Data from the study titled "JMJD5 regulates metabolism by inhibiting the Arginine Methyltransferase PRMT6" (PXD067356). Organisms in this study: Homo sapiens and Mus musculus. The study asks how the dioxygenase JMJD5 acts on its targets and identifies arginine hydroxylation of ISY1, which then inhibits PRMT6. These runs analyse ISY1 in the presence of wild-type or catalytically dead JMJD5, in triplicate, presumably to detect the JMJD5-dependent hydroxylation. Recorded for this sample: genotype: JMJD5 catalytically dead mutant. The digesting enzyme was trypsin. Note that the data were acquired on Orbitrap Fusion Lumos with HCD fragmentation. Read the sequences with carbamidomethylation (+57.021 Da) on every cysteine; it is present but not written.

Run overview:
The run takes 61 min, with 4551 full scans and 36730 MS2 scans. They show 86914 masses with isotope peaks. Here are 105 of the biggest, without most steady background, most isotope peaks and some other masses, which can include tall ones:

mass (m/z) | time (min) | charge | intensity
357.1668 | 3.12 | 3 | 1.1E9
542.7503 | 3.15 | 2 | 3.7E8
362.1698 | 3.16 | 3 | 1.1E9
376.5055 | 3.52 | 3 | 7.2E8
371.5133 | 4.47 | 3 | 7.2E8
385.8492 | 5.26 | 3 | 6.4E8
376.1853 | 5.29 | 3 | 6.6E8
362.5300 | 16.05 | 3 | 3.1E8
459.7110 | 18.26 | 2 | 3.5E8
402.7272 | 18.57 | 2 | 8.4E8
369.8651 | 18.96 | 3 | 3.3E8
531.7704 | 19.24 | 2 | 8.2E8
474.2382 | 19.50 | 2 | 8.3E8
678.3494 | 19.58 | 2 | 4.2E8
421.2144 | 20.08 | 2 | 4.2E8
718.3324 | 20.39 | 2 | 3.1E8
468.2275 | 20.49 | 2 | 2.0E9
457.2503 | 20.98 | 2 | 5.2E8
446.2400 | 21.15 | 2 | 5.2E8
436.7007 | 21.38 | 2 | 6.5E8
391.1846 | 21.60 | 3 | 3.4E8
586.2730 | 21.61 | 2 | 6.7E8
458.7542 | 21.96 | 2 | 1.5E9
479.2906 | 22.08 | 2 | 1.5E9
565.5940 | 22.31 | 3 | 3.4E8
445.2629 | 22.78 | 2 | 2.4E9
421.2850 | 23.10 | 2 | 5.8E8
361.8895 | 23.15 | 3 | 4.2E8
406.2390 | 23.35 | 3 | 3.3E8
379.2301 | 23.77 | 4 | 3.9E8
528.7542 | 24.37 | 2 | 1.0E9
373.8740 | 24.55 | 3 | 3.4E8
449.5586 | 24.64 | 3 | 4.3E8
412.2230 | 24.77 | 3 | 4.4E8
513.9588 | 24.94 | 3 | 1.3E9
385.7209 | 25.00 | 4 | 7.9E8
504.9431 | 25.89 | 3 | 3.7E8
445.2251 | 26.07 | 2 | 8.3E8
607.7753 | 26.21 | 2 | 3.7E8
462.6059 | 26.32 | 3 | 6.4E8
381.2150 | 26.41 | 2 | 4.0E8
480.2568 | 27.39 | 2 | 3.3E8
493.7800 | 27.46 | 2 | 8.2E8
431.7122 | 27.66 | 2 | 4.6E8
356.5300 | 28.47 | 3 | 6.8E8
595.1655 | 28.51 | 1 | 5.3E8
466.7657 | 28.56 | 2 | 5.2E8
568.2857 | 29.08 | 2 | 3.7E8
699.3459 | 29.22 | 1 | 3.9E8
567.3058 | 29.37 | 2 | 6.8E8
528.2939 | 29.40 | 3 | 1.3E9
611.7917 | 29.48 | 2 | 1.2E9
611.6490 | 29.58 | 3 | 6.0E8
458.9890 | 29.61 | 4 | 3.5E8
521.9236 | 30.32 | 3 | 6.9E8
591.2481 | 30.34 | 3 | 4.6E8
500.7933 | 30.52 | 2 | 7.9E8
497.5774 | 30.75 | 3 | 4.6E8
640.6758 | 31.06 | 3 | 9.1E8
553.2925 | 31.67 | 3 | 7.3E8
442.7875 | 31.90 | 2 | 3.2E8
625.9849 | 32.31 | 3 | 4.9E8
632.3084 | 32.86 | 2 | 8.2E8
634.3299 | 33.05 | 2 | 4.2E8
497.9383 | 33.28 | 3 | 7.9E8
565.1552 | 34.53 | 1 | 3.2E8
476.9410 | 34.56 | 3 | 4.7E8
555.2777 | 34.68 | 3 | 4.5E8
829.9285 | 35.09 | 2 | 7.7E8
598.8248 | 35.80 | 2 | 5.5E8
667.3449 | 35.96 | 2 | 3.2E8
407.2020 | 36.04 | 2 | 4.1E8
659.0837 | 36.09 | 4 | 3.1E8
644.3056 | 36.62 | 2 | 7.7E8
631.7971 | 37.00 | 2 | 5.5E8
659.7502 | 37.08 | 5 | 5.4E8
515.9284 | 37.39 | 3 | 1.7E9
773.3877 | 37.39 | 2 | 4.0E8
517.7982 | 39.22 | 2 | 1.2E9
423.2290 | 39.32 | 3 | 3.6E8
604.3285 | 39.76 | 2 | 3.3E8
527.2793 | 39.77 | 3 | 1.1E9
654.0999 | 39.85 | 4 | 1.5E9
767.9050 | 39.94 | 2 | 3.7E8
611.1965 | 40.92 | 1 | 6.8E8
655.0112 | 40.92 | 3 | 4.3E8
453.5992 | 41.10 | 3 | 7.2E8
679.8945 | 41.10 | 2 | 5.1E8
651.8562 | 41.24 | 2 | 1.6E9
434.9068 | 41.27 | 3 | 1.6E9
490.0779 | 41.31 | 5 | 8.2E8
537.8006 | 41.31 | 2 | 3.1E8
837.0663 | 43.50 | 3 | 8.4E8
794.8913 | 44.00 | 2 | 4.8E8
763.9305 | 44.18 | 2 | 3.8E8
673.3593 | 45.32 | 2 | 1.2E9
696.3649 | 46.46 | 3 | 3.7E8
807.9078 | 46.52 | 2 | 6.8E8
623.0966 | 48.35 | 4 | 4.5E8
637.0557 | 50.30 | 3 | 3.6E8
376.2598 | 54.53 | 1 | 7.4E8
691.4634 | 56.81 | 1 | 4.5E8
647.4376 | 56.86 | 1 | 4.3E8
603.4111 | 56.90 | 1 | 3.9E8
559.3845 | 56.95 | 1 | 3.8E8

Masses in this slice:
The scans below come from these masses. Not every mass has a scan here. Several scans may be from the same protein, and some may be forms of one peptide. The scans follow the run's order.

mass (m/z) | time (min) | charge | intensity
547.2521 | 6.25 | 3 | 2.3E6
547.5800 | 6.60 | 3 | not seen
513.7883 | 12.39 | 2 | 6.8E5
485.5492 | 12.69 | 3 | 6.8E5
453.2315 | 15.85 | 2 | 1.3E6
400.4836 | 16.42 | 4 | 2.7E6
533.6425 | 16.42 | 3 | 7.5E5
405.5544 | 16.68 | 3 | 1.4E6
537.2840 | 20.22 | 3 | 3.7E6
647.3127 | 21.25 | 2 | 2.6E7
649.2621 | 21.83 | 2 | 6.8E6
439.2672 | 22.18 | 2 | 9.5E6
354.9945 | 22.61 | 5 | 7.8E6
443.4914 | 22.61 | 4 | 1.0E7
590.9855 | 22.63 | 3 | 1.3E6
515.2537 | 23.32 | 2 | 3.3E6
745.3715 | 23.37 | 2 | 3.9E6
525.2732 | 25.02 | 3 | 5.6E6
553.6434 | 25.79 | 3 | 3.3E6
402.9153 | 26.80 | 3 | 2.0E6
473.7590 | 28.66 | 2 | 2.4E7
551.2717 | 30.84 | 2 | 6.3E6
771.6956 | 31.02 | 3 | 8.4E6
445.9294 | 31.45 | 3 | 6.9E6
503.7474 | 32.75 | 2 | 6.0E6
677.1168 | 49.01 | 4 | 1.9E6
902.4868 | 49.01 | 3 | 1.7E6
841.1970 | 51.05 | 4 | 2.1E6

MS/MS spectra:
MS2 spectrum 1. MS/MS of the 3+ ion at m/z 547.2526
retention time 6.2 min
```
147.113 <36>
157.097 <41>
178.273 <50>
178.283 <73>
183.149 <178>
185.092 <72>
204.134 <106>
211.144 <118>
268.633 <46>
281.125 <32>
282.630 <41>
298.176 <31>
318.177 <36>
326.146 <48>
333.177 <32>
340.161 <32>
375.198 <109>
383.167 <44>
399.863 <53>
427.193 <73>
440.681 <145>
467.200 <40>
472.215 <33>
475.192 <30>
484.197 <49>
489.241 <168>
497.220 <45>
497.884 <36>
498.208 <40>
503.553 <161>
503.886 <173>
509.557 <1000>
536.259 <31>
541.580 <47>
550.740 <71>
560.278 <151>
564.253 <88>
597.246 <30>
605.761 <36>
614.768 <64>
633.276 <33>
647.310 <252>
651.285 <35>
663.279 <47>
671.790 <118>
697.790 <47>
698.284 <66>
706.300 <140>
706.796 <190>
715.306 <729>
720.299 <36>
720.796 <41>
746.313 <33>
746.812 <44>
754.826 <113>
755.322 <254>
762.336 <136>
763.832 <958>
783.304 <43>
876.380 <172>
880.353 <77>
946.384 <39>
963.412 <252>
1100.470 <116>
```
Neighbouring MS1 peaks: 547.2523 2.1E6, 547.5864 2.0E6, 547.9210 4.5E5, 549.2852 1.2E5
ID: LPSNQHSNDSANGNGK
Match probability: 99%
Peak identities: y15^3+ 509.557; y15^2+ 763.832; y14^2+ 715.306; y15-17^2+ 755.322; y10 963.412; y7 647.310; y14-17^2+ 706.796; a2 183.149; y9 876.380; y5 489.241; y6 560.278; y14-18^2+ 706.300; y8 762.336; y13^2+ 671.790; b2 211.144; y11 1100.470; y15-18^2+ 754.826; y4 375.198; y2 204.134; internal PSNQH 564.253; internal PSNQ 427.193; internal PS 185.092; y11^2+ 550.740; y12^2+ 614.768; y13-17^2+ 663.279; parent-17^3+ 541.580; b9^2+ 497.220; internal PS-28 157.097; internal SNQH 467.200; y10-17 946.384; y12-18^2+ 605.761; y3 318.177; y1 147.113; internal PSNQHS 651.285; y5-17 472.215; b12^2+ 633.276; b3 298.176

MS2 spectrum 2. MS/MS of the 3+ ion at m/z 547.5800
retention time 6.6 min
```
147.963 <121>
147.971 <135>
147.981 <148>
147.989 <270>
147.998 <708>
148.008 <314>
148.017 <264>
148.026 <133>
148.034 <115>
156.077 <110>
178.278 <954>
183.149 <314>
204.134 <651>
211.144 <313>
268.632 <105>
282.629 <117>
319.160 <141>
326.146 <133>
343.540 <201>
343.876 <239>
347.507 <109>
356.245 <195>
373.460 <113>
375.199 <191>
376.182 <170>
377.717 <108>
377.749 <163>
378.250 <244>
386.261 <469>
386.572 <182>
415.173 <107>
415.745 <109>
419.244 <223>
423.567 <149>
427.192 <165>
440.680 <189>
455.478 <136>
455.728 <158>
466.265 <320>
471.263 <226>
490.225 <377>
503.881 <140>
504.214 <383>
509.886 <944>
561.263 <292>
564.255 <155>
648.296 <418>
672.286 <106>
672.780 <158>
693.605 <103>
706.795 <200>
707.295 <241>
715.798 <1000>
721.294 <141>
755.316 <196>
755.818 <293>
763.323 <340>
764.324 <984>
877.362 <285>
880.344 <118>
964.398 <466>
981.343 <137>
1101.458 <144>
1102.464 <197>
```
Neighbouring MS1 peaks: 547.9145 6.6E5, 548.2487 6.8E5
Against scan 1, the neutral mass is about 0.98 Da heavier. The peaks in common include scan 1's b2 and y2. Shifted by that mass: scan 1's y3 to 319.160, y4 to 376.182, y5 to 490.225, y6 to 561.263, y7 to 648.296.
ID: LPSNQHSNDSANGN(deam)GK
Match probability: 80%
Other possibilities: LPSNQHSNDSAN(deam)GNGK (20%)
Localization is not certain.
Peak identities under the best match: y14^2+ 715.798; y15^2+ 764.324; y15^3+ 509.886; y2 204.134; y10 964.398; y7 648.296; y5 490.225; y8 763.323; a2 183.149; b2 211.144; y15-17^2+ 755.818; y6 561.263; y9 877.362; y14-18^2+ iso1 707.295; y14-18^2+ 706.795; y11 iso1 1102.464; y15-18^2+ 755.316; y4 376.182; internal PSNQ 427.192; internal PSNQH 564.255; y11 1101.458; y3 319.160; y13^2+ 672.286

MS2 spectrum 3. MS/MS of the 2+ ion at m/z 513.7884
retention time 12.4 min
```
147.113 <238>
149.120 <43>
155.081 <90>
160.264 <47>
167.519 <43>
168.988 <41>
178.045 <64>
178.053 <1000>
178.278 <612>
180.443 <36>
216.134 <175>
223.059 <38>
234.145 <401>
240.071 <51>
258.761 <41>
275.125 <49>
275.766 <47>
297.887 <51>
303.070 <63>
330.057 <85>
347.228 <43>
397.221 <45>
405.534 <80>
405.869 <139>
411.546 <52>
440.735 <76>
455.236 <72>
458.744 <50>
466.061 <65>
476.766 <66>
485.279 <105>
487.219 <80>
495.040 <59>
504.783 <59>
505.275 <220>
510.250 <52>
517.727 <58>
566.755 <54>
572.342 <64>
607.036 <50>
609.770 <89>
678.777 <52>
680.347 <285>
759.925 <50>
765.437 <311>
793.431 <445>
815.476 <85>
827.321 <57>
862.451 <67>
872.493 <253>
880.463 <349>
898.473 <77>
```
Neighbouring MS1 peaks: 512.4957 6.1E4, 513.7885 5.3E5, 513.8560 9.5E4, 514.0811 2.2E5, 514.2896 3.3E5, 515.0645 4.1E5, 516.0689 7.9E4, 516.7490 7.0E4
ID: GPGSRPQISK
Match probability: 99%
Peak identities: b8 793.431; y2 234.145; b9 880.463; a8 765.437; b7 680.347; y8 872.493; y1 147.113; parent-17^2+ 505.275; y2-18 216.134; y9^2+ 485.279; b2 155.081; y7 815.476; b9^2+ 440.735; b5 455.236; b9-18 862.451; y9-17^2+ 476.766; y5 572.342; parent-18^2+ 504.783; b8^2+ 397.221; y3 347.228

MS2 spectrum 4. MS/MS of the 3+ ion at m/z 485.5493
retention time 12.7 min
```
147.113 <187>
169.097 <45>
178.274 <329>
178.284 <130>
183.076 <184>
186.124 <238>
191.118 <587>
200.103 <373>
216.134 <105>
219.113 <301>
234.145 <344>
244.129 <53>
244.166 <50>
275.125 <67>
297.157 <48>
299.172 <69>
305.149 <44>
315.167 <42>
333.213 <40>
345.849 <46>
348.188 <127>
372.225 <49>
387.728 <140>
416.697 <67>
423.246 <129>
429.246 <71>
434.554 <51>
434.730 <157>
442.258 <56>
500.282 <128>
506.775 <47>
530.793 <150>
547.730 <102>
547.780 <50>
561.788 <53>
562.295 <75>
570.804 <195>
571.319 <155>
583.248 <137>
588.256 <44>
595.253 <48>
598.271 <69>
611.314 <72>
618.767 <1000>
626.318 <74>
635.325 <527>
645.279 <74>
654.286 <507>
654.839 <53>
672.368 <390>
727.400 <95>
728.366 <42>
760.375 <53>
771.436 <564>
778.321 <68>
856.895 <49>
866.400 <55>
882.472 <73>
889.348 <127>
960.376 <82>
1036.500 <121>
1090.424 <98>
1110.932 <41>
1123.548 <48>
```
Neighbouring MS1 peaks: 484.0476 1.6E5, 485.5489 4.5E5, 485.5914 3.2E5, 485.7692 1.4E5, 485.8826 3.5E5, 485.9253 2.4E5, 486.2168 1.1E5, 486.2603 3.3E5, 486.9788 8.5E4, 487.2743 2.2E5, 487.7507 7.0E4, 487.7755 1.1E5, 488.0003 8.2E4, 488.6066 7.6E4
ID: FAAACREGEDNSK
Match probability: 99%
Peak identities: y11^2+ 618.767; a2 191.118; y12^2+ 654.286; y2 234.145; b2 219.113; y1 147.113; y10^2+ 583.248; y3 348.188; y2-18 216.134; y9^2+ 547.730; b10-17 1090.424; y12-18^2+ 645.279; y7 778.321
Apparently also in the isolation window: AQVTAAGPQK (2+), giving b2 200.103; b3 299.172; y3 372.225; y4 429.246; y5 500.282; y6 571.319; y7 672.368; y8 771.436

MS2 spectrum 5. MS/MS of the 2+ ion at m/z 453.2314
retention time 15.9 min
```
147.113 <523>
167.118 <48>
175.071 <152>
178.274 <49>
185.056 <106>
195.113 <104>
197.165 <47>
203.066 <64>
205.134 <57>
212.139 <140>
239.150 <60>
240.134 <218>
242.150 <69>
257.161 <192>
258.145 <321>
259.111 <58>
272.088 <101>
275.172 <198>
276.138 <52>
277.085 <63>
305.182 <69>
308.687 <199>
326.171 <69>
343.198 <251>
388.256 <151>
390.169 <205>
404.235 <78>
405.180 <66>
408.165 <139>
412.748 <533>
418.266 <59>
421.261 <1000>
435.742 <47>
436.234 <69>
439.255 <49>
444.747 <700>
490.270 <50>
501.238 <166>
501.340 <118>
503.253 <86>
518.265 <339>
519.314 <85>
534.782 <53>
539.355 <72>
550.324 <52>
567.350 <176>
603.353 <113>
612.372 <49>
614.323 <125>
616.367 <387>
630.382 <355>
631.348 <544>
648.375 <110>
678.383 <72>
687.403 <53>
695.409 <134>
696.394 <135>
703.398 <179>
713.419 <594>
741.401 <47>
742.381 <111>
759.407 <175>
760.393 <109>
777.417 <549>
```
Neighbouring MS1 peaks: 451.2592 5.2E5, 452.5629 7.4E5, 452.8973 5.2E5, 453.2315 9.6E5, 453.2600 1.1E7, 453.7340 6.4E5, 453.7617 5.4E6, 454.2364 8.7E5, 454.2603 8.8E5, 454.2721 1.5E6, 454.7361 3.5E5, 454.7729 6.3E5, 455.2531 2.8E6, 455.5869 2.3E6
ID: DSSPTLASK
Match probability: 99%
Peak identities: y1 147.113; y6 616.367; y7-18^2+ 343.198; y6^2+ 308.687; y7 703.398; a2 175.071; b2-18 185.056; b3-18 272.088; y5 519.314; y3 305.182; b2 203.066; y4 418.266
Apparently also in the isolation window: KM(ox)ELLQK (2+), giving y2 275.172; b2 276.138; y3 388.256; b3 405.180; y4 501.340; b4 518.265; y5 630.382; b5 631.348; b6 759.407; y6 777.417

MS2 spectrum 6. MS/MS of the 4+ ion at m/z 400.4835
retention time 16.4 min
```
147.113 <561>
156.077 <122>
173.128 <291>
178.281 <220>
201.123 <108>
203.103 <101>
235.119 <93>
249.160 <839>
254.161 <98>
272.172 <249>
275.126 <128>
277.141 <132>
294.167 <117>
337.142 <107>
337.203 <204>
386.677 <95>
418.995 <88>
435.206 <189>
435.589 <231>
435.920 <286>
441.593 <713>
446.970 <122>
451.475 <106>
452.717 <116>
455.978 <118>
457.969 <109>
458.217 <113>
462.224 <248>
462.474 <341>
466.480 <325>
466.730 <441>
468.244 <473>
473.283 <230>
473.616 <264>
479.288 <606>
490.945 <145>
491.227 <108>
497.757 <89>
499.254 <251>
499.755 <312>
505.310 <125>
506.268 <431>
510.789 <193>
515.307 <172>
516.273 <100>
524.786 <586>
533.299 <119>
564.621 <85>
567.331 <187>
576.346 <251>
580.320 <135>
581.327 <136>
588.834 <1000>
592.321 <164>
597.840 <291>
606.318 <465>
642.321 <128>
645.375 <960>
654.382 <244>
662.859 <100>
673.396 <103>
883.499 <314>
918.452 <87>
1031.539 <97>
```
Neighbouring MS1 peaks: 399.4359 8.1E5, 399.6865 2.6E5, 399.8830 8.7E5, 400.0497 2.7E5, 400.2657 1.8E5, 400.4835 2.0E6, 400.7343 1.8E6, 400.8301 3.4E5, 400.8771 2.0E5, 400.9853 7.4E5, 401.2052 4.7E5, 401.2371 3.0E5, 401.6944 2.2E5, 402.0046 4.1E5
ID: YLHRPSRTAELKK
Match probability: 90%
Peak identities: a2 249.160; y11^3+ 441.593; y12^3+ 479.288; y1 147.113; b10^2+ 606.318; y9^2+ 515.307; internal PSRTAE 642.321; b11^2+ 662.859

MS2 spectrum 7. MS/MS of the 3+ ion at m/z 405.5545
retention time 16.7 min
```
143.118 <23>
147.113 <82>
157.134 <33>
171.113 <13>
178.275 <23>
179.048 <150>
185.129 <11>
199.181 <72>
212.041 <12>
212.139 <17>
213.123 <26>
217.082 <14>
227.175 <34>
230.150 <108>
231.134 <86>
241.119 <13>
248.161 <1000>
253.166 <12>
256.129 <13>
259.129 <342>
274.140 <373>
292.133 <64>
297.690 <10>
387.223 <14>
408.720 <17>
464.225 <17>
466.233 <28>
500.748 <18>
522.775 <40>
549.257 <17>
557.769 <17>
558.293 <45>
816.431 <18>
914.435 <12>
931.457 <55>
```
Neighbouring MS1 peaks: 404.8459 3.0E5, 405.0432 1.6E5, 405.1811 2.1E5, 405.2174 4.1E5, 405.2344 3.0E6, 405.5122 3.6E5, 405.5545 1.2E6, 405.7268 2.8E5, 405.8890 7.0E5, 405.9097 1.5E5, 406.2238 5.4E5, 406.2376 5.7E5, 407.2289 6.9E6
ID: VAIDNARAQEK
Match probability: 99%
Peak identities: y2-17 259.129; y1 147.113; y8 931.457; y10^2+ 558.293; y9^2+ 522.775; y8^2+ 466.233; a2 143.118; y7 816.431; y7^2+ 408.720; b2 171.113; y8-17 914.435

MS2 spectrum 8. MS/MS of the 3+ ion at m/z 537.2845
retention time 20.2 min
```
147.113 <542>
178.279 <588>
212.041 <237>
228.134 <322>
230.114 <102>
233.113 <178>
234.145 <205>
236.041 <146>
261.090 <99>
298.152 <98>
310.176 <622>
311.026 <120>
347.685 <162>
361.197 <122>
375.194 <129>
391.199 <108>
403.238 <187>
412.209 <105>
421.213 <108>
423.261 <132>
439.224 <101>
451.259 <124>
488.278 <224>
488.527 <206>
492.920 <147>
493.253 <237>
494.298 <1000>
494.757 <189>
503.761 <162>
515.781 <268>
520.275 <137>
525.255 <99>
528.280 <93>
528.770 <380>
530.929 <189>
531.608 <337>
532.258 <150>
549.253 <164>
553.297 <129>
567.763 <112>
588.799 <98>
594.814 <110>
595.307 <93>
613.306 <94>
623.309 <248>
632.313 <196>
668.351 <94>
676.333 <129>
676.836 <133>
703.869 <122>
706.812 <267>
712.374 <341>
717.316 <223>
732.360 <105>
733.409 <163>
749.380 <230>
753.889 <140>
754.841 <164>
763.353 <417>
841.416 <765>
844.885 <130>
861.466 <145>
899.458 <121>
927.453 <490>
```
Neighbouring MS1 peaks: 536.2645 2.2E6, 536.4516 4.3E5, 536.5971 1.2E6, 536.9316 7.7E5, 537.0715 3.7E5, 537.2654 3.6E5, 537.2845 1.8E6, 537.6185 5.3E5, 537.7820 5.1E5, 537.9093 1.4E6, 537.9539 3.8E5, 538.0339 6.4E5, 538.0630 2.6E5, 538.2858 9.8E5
ID: NNQRVHQEGLSLSK
Match probability: 99%
Peak identities: y1 147.113; parent-17^3+ 531.608; b11-18^2+ 623.309; b6 749.380; y2 234.145; b11^2+ 632.313; y7 733.409; b9^2+ 532.258; y8 861.466; b6^2+ 375.194; b7^2+ 439.224; b5-17^2+ 298.152; b10^2+ 588.799

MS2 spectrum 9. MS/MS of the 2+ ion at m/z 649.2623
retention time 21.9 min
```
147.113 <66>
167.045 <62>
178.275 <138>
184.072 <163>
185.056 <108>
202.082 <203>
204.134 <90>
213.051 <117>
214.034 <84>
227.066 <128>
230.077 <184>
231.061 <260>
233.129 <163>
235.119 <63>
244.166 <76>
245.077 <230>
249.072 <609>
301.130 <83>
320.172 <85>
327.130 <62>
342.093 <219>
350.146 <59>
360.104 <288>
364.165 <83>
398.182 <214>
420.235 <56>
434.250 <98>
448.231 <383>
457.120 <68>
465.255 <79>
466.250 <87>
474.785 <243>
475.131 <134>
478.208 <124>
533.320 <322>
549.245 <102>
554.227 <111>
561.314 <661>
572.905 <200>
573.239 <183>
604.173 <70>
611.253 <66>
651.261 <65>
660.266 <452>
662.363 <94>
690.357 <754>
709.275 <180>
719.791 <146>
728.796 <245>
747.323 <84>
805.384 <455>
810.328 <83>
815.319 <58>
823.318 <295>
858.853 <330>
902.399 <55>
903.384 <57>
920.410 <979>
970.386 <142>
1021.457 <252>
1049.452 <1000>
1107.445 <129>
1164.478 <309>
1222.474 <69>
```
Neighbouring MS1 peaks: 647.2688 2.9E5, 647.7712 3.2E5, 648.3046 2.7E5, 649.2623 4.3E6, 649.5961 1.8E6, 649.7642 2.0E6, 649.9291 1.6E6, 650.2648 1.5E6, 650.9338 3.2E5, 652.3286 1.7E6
ID: RYQIEDDEDD
Match probability: 99%
Peak identities: b8 1049.452; b7 920.410; b5 690.357; b4 561.314; y2 249.072; b6 805.384; b3 448.231; a4 533.320; b9 1164.478; y3-18 360.104; y2-18 231.061; a8 1021.457; internal ED 245.077; y4-18 475.131; internal ED-18 227.066; a5 662.363; b2 320.172; b7-17 903.384; a3 420.235; b7-18 902.399
Apparently also in the isolation window: NDPYHPDHFNCANCGK (3+), giving y1 147.113; y2 204.134; b2 230.077; b3 327.130; y3 364.165; y4 478.208; y5 549.245; y6 709.275; y7 823.318; y8 970.386; y9 1107.445; y10 1222.474

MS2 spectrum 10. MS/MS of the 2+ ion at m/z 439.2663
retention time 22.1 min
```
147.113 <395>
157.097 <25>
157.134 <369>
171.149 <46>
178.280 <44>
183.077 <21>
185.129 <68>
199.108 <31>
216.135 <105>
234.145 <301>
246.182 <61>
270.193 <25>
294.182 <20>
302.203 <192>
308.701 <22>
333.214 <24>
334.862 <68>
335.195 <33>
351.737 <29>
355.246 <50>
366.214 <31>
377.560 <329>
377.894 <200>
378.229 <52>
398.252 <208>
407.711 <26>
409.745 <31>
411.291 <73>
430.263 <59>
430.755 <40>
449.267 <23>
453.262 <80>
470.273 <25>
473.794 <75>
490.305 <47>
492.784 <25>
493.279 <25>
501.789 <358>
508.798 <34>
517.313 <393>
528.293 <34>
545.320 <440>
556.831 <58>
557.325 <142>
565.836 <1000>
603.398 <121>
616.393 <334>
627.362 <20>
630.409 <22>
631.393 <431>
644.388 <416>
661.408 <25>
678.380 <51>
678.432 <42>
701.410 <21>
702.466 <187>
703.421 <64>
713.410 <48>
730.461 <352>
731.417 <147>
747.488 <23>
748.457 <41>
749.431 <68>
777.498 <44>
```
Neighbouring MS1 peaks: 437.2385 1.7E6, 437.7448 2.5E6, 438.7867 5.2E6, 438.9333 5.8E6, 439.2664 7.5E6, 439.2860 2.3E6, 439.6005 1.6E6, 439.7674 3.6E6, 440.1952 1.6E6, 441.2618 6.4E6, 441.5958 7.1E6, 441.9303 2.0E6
ID: RLQFVSK
Match probability: 99%
Peak identities: b4 545.320; b5 644.388; y1 147.113; a5 616.393; y2 234.145; b3 398.252; b6 731.417; y2-18 216.135; y6-18 703.421; parent-18^2+ 430.263; b6-18 713.410; parent-17^2+ 430.755; b4-17 528.293; b6^2+ 366.214; b2 270.193; y3 333.214; b5-17 627.362

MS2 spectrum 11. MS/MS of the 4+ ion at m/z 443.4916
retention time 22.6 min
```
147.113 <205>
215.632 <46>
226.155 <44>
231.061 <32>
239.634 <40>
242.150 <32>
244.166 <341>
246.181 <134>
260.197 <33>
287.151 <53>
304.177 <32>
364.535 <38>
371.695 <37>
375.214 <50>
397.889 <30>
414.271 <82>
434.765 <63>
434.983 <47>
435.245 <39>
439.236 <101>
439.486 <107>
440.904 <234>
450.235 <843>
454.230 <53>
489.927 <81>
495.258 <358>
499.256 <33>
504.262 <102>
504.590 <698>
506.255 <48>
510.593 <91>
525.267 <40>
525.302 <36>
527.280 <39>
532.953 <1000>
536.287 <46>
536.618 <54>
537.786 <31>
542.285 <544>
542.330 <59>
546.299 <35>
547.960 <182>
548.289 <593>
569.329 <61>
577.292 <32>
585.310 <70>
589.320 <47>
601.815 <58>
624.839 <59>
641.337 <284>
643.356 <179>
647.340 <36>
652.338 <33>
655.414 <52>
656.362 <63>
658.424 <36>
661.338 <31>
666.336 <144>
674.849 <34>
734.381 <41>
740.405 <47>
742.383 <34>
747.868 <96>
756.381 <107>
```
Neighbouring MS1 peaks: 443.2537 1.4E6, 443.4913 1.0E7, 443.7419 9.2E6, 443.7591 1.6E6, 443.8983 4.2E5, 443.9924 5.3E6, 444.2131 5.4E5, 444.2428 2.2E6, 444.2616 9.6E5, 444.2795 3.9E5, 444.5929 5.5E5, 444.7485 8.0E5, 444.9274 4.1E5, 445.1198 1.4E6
ID: FRAMATRTRQEYLK
Match probability: 99%
Peak identities: b11^3+ 450.235; b12^3+ 504.590; b13^3+ 542.285; y1 147.113; b11-17^2+ 666.336; parent-17^4+ iso1 439.486; b12^2+ 756.381; parent-17^4+ 439.236; b12-17^2+ 747.868; y12^3+ 489.927; y10-17^2+ 624.839; b10-17^2+ 601.815; b2-17 287.151; b3 375.214; b4 506.255; y9-17^2+ 589.320; b9^3+ 364.535; b9^2+ 546.299; b11^2+ 674.849; y2 260.197; b5 577.292; b2 304.177; b9-17^2+ 537.786

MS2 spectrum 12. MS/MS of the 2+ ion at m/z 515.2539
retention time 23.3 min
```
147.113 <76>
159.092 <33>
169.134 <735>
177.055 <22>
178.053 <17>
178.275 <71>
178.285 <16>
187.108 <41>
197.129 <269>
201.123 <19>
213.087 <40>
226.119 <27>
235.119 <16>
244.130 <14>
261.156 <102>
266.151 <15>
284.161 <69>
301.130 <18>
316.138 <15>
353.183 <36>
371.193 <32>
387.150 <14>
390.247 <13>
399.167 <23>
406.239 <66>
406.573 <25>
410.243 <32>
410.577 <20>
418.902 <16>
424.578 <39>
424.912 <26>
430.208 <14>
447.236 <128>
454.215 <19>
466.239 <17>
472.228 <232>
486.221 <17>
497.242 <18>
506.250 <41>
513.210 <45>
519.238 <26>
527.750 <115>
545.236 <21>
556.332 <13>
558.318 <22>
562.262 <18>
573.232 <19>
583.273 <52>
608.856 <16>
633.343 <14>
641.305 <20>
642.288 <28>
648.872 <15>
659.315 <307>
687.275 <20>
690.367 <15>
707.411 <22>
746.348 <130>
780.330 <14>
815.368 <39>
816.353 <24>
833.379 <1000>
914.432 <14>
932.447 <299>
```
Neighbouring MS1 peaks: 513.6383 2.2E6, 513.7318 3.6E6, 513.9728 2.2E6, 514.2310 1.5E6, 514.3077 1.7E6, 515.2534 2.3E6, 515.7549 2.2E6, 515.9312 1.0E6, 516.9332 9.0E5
ID: PVSSPDWNK
Match probability: 99%
Peak identities: y7 833.379; a2 169.134; y5 659.315; y8 932.447; b2 197.129; y6 746.348; y3 447.236; y2 261.156; y1 147.113; b3 284.161; b6 583.273; internal PDWN 513.210; internal VS 187.108; parent-18^2+ 506.250; internal PD 213.087; y7-18 815.368; b4-18 353.183; imm. W 159.092; b4 371.193; y5-17 642.288; y7-17 816.353; internal PDW 399.167; y4-17 545.236; y5-18 641.305; internal WN 301.130; y4 562.262; b3-18 266.151; y8-18 914.432; y3-17 430.208; internal SSPD 387.150; y2-17 244.130

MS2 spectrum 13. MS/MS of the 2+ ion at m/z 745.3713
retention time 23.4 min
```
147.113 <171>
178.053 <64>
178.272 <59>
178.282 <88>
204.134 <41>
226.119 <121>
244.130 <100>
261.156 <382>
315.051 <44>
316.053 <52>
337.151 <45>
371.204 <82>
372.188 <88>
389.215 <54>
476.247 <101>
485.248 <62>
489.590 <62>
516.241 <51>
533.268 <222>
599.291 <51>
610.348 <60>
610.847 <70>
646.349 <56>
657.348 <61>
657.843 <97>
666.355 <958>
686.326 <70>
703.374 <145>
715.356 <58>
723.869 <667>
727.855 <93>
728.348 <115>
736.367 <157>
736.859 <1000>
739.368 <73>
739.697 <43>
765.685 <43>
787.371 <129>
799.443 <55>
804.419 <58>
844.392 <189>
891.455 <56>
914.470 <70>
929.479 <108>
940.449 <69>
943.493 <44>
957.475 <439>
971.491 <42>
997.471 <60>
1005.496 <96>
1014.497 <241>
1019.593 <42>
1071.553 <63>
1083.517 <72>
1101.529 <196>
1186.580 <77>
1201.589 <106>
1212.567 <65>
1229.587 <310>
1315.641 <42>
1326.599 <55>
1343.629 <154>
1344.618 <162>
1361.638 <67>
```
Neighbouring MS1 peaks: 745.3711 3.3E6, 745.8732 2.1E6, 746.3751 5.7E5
ID: (carb)-DGLRNSTGLGSQNK
Match probability: 90%
Peak identities: parent-17^2+ 736.859; y13^2+ 666.355; b9 957.475; y2 261.156; b12 1229.587; b10 1014.497; y5 533.268; b11 1101.529; b8 844.392; y1 147.113; parent-18^2+ 736.367; b13 1343.629; y7 703.374; b7 787.371; a9 929.479; a12 1201.589; y4 476.247; y2-17 244.130; y13-17^2+ 657.843; y10 1005.496; y3-17 372.188; y3-18 371.204; b11-18 1083.517; b6 686.326; b9-17 940.449; b12-17 1212.567; b4 485.248; y13-18^2+ 657.348; b10-17 997.471; y8 804.419; y6 646.349; y9 891.455; b13-17 1326.599; y3 389.215; b5 599.291; y5-17 516.241; a13 1315.641

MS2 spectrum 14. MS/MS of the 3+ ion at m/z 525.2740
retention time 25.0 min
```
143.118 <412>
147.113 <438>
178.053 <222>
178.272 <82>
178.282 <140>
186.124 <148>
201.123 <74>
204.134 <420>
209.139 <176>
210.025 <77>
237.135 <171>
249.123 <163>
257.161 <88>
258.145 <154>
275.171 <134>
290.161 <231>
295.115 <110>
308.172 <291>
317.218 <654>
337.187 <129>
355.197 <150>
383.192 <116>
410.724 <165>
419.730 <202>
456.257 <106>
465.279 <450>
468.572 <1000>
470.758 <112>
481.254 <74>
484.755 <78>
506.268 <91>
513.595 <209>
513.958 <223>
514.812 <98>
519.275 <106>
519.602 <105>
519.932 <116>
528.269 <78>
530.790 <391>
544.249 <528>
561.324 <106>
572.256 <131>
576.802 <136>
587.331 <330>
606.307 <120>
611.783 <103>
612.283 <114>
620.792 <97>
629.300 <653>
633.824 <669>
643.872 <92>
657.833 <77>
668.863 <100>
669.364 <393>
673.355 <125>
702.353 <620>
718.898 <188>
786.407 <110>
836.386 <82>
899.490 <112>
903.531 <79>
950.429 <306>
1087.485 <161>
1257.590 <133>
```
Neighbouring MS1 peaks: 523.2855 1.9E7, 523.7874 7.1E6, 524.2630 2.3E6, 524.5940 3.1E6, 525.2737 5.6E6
ID: GLHNLRNYSSDLGK
Match probability: 99%
Peak identities: y12^3+ 468.572; y11^2+ 633.824; y3 317.218; b11^2+ 629.300; y12^2+ 702.353; y1 147.113; y2 204.134; a2 143.118; b3 308.172; b3-18 290.161; y2-18 186.124; y10^2+ 576.802; b11 1257.590; y6 606.307; parent-17^3+ iso1 519.932; y5 519.275; parent-17^3+ 519.602; b11-17^2+ 620.792; y13^3+ 506.268; b8^2+ 484.755; b9^2+ 528.269

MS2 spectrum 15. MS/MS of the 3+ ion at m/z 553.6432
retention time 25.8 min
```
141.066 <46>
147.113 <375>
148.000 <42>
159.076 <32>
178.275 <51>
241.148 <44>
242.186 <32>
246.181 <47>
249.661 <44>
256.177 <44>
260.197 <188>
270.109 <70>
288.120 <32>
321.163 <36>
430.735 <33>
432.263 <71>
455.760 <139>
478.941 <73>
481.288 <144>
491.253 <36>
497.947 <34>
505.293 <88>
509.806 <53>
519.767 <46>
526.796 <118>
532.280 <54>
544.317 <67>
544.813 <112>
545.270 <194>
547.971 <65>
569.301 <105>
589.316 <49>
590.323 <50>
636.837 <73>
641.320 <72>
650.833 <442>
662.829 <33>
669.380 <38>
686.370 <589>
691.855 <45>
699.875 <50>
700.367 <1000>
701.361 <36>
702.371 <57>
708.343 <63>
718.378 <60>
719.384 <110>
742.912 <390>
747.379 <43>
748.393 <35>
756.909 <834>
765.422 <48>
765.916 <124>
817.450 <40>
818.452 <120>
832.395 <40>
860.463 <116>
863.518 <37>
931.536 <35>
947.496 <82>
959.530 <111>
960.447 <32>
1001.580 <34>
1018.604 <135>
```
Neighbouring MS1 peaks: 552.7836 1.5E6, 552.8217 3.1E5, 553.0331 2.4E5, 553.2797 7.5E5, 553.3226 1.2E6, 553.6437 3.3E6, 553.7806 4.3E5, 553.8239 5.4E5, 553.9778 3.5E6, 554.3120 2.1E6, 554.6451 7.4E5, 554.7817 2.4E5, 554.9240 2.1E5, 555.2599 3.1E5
ID: RVPQCPSGRVYVLK
Match probability: 99%
Peak identities: b12^2+ 700.367; b13^2+ 756.909; b11^2+ 650.833; y13-18^2+ 742.912; y1 147.113; y2 260.197; b4 481.288; y9 1018.604; b10^2+ 569.301; b5 641.320; parent-17^3+ 547.971; y12^2+ 702.371; y9^2+ 509.806; b9^2+ 519.767; b12-17^2+ 691.855; b2 256.177; b4^2+ 241.148; b5^2+ 321.163; b13-17^2+ 748.393; y9-17 1001.580; y2-18 242.186

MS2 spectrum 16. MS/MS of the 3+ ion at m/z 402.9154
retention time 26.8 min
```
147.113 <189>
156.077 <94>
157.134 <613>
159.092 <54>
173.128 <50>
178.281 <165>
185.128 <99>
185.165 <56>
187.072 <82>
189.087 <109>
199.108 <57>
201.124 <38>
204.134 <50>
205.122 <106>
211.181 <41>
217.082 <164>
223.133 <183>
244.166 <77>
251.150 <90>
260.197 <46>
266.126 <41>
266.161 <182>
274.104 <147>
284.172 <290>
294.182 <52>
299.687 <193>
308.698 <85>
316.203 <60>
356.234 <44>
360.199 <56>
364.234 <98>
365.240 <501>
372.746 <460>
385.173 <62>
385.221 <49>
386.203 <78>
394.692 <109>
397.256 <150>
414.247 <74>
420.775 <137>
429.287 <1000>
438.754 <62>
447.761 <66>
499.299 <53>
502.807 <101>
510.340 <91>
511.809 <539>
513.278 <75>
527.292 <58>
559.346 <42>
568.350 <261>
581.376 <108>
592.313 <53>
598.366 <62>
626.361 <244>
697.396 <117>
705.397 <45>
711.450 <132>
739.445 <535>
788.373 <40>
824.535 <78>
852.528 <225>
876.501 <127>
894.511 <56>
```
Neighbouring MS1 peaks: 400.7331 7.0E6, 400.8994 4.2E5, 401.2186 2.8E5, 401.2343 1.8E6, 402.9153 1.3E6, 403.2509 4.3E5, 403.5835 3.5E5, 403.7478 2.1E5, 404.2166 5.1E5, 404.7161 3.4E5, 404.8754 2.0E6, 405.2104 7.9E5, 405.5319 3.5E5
ID: ALGREVALLHK
Match probability: 99%
Peak identities: a2 157.134; y9^2+ 511.809; y2 284.172; y10^2+ 568.350; b6 626.361; y1 147.113; y2-18 266.161; y3 397.256; b7 697.396; y5 581.376; y9-18^2+ 502.807; b2 185.128; internal LLH 364.234; y4 510.340; a6 598.366; b5 527.292; a5 499.299; internal REV 385.221; y10-18^2+ 559.346

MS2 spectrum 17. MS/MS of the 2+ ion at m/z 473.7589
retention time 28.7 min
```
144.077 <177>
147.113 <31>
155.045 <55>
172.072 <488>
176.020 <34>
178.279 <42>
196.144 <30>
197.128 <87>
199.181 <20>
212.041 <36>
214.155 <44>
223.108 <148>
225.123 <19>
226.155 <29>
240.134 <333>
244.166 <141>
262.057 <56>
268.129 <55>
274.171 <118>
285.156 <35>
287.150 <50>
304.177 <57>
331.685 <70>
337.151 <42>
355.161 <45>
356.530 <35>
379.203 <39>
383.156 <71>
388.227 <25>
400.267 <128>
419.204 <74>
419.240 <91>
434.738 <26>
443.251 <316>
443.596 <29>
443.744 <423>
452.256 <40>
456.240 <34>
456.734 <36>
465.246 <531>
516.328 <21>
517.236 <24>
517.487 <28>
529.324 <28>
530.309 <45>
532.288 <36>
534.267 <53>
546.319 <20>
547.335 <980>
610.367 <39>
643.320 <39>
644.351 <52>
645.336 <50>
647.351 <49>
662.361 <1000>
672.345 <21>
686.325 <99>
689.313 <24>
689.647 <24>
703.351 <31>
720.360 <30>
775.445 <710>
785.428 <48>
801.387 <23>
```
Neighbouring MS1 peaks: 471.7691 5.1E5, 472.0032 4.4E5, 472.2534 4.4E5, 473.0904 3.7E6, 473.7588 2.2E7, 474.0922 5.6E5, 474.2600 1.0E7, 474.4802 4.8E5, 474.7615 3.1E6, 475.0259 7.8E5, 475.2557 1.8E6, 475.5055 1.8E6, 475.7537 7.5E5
ID: unknown

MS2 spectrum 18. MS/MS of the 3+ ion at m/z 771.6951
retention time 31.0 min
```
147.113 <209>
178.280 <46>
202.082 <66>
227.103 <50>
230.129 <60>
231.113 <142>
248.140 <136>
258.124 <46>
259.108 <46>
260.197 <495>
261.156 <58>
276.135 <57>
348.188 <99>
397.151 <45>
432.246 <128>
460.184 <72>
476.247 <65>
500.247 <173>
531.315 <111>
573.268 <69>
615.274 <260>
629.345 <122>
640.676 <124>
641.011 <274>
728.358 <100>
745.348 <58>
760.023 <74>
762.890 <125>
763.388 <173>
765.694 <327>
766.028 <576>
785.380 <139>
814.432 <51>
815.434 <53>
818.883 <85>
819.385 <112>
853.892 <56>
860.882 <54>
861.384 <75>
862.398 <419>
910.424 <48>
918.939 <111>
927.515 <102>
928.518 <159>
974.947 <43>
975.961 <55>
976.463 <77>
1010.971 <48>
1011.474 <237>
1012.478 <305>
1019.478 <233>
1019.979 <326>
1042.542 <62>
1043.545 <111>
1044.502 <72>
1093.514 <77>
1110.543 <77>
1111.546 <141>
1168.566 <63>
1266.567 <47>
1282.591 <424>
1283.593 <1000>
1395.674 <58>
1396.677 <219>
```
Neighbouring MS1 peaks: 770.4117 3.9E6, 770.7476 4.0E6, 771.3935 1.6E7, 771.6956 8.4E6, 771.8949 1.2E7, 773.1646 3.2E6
ID: QFSNISFSRDSPEENVQSNK
Match probability: 99%
Peak identities: parent-17^3+ 766.028; y15^2+ 862.398; parent-18^3+ 765.694; y18^2+ iso1 1019.979; y11-17^2+ 615.274; y18^2+ 1019.478; y1 147.113; a2 248.140; y14^2+ iso1 819.385; y16^2+ 918.939; y3 348.188; y14^2+ 818.883; y17^2+ iso1 976.463; b15-18^2+ iso1 861.384; y9 1044.502; b4-17 460.184; b5-17 573.268; y4 476.247; y13^2+ 745.348; y2 261.156; b2 276.135; y15-17^2+ 853.892; y17^2+ 975.961; b15-18^2+ 860.882; b16-18^2+ 910.424; y18-17^2+ 1010.971; b2-18 258.124; b2-17 259.108; b17-17^2+ 974.947

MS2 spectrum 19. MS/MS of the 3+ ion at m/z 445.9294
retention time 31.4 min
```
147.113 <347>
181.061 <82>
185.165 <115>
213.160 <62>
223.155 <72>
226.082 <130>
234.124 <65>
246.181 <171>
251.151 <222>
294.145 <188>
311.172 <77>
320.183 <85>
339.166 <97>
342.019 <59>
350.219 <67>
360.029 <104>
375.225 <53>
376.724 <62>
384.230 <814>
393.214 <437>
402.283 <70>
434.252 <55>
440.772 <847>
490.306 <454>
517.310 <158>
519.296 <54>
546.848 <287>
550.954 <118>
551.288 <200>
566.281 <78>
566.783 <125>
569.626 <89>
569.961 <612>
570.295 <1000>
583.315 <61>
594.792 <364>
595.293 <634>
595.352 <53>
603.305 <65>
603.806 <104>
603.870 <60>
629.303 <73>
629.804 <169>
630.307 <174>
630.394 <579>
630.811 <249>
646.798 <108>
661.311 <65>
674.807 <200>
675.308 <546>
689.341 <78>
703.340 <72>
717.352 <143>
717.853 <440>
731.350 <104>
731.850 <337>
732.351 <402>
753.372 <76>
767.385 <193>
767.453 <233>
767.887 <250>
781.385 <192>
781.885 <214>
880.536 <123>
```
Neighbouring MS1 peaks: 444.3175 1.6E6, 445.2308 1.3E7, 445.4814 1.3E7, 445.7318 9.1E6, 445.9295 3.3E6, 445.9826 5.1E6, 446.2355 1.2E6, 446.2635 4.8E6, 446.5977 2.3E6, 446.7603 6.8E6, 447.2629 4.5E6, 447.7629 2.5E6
ID: ENLVLHLDRVK
Match probability: 99%
Peak identities: y7^2+ 440.772; y6^2+ 384.230; y5 630.394; y8^2+ 490.306; y1 147.113; y9^2+ 546.848; y6 767.453; y2 246.181; y4 517.310; b2-18 226.082; y7 880.536; b3-18 339.166; y3 402.283; internal VLH 350.219; y10^2+ 603.870; y6-18^2+ 375.225; y10-17^2+ 595.352

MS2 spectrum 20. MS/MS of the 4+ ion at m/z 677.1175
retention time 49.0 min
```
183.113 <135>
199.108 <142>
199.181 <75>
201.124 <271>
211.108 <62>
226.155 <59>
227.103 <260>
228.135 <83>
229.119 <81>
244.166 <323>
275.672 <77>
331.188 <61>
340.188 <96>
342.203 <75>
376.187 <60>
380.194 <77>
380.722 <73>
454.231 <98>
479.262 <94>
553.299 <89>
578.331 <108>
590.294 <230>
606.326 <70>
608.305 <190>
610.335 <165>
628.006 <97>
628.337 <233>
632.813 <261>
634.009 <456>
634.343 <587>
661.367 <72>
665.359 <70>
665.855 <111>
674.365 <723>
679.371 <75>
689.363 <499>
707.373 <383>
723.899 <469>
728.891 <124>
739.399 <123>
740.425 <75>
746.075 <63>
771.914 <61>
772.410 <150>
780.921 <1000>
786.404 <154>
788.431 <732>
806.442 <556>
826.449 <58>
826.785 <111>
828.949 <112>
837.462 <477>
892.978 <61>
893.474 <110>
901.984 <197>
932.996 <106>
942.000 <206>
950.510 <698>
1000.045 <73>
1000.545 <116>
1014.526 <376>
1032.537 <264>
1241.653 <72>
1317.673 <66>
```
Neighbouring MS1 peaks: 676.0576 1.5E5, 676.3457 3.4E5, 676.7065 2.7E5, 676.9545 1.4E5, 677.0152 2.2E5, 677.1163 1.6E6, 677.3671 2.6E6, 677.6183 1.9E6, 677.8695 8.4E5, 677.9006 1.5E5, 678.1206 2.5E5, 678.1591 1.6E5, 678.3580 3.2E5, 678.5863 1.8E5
ID: EVLEHVVPELNVQCLRLAFNTPK
Match probability: 99%
Peak identities: y13^2+ 780.921; b7-18 788.431; y11^2+ 674.365; y16^2+ 950.510; y16^3+ iso1 634.343; b7 806.442; b6-18 689.363; y14^2+ 837.462; y12^2+ 723.899; y16^3+ 634.009; b6 707.373; b9-18 1014.526; y2 244.166; a2 201.124; b9 1032.537; internal PE 227.103; b5-18 590.294; y16-17^2+ 942.000; y15^2+ 901.984; b5 608.305; y10^2+ 610.335; y13-17^2+ 772.410; internal TP 199.108; y17^2+ iso1 1000.545; y14-17^2+ 828.949; y11-17^2+ 665.855; y21^3+ iso1 826.785; y15-17^2+ 893.474; internal PELN 454.231; internal PEL 340.188; internal VLEH 479.262; internal PELNV 553.299; internal LN 228.135; b2 229.119; internal LEH 380.194; b3 342.203; y17^2+ 1000.045; b11-18 1241.653; y11-18^2+ 665.359; y5 606.326; b2-18 211.108; y15-18^2+ 892.978; y13-18^2+ 771.914; y2-18 226.155; y21^3+ 826.449

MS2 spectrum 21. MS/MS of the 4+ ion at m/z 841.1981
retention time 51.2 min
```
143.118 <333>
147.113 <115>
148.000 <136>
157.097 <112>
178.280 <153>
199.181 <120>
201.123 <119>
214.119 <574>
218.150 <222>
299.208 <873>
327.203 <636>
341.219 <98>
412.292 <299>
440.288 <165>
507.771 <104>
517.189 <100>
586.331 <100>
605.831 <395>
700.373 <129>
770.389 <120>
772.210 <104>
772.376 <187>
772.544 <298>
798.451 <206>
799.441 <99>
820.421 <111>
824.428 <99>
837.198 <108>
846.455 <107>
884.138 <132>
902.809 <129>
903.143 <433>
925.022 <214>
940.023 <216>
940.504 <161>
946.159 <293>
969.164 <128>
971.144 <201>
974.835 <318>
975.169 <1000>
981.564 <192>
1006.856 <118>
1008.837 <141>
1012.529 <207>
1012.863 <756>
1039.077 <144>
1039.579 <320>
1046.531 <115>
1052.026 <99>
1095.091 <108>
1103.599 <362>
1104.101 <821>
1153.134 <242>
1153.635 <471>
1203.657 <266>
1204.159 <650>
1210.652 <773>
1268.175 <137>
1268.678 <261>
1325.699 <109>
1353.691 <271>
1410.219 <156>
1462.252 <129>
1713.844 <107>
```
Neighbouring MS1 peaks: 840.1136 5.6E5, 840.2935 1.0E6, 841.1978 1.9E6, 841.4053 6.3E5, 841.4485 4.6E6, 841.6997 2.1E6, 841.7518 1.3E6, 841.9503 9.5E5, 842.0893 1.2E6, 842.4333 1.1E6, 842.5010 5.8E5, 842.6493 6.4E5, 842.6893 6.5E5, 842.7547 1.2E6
ID: GVGIISEGNETVEDIAARLNIPVSQVNPRDAK
Match probability: 99%
Peak identities: y27^3+ iso1 975.169; a4 299.208; y20^2+ iso1 1104.101; y11 1210.652; y22^2+ iso1 1204.159; b4 327.203; b3 214.119; y21^2+ iso1 1153.635; y11^2+ 605.831; y20^2+ 1103.599; y19^2+ iso1 1039.579; y27^3+ 974.835; a5 412.292; y22^2+ 1203.657; y23^2+ iso1 1268.678; y21^2+ 1153.134; y2 218.150; y17^2+ 925.022; y28^3+ 1012.529; y18^2+ 981.564; b5 440.288; y19^2+ 1039.077; y23^2+ 1268.175; y6 700.373; y25^3+ 902.809; y2-17 201.123; y1 147.113; b2 157.097; y20-17^2+ 1095.091; y9^2+ 507.771; y5 586.331; y7 799.441; internal LNI 341.219

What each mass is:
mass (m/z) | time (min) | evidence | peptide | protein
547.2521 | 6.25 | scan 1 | LPSNQHSNDSANGNGK | TNRC6A
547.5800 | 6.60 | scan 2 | LPSNQHSNDSANGN(deam)GK (site uncertain) | TNRC6A
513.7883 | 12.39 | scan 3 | GPGSRPQISK | TNRC6A
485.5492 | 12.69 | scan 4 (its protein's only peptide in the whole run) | FAAACREGEDNSK | DSG4 (or a close relative) (rests on one peptide)
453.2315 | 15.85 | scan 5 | DSSPTLASK | SIPA1L1
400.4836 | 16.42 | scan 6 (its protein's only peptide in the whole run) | YLHRPSRTAELKK | ZCCHC10 (rests on one peptide)
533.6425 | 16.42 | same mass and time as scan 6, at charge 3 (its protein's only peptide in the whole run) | YLHRPSRTAELKK | ZCCHC10 (rests on one peptide)
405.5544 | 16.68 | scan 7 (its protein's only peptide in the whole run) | VAIDNARAQEK | DACH1 (rests on one peptide)
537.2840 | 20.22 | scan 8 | NNQRVHQEGLSLSK | ZNF623
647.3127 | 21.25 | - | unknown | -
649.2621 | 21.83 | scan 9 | RYQIEDDEDD | TIMELESS
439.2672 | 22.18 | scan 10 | RLQFVSK | SIPA1L1
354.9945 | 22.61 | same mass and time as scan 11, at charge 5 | FRAMATRTRQEYLK | SIPA1L1 (or a close relative)
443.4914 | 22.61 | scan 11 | FRAMATRTRQEYLK | SIPA1L1 (or a close relative)
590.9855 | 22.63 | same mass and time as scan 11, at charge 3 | FRAMATRTRQEYLK | SIPA1L1 (or a close relative)
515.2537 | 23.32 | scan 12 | PVSSPDWNK | TNRC6A
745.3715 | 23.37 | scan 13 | (carb)-DGLRNSTGLGSQNK | TNRC6A
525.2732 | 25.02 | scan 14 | GLHNLRNYSSDLGK | TIMELESS
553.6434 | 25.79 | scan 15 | RVPQCPSGRVYVLK | ADRM1
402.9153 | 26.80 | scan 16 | ALGREVALLHK | UVRAG
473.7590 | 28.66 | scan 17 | unknown | -
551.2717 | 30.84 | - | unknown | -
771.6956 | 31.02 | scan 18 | QFSNISFSRDSPEENVQSNK | TNRC6A
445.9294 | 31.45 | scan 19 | ENLVLHLDRVK | SIPA1L1
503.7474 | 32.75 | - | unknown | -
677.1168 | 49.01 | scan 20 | EVLEHVVPELNVQCLRLAFNTPK | SIPA1L1
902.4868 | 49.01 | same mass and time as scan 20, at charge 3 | EVLEHVVPELNVQCLRLAFNTPK | SIPA1L1
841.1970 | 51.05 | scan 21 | GVGIISEGNETVEDIAARLNIPVSQVNPRDAK | ATP1A1 (or a close relative)

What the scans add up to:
- Scans 1, 2, 3, 12, 13 and 18: 5 peptides of Trinucleotide repeat-containing gene 6A protein (TNRC6A, Q8NDV7). These scans cover residues 281-294, 620-635, 940-948, 1207-1226 and 1258-1267 of its 1962 residues.
- Scans 5, 10, 11, 19 and 20: 5 peptides of Signal-induced proliferation-associated 1-like protein 1 (SIPA1L1, O43166). These scans cover residues 468-478, 572-594, 801-814, 941-947 and 1732-1740 of its 1804 residues. 1 of the peptides could also come from a close relative.
- Scans 9 and 14: 2 peptides of Protein timeless homolog (TIMELESS, Q9UNS1). These scans cover residues 300-313 and 1199-1208 of its 1208 residues.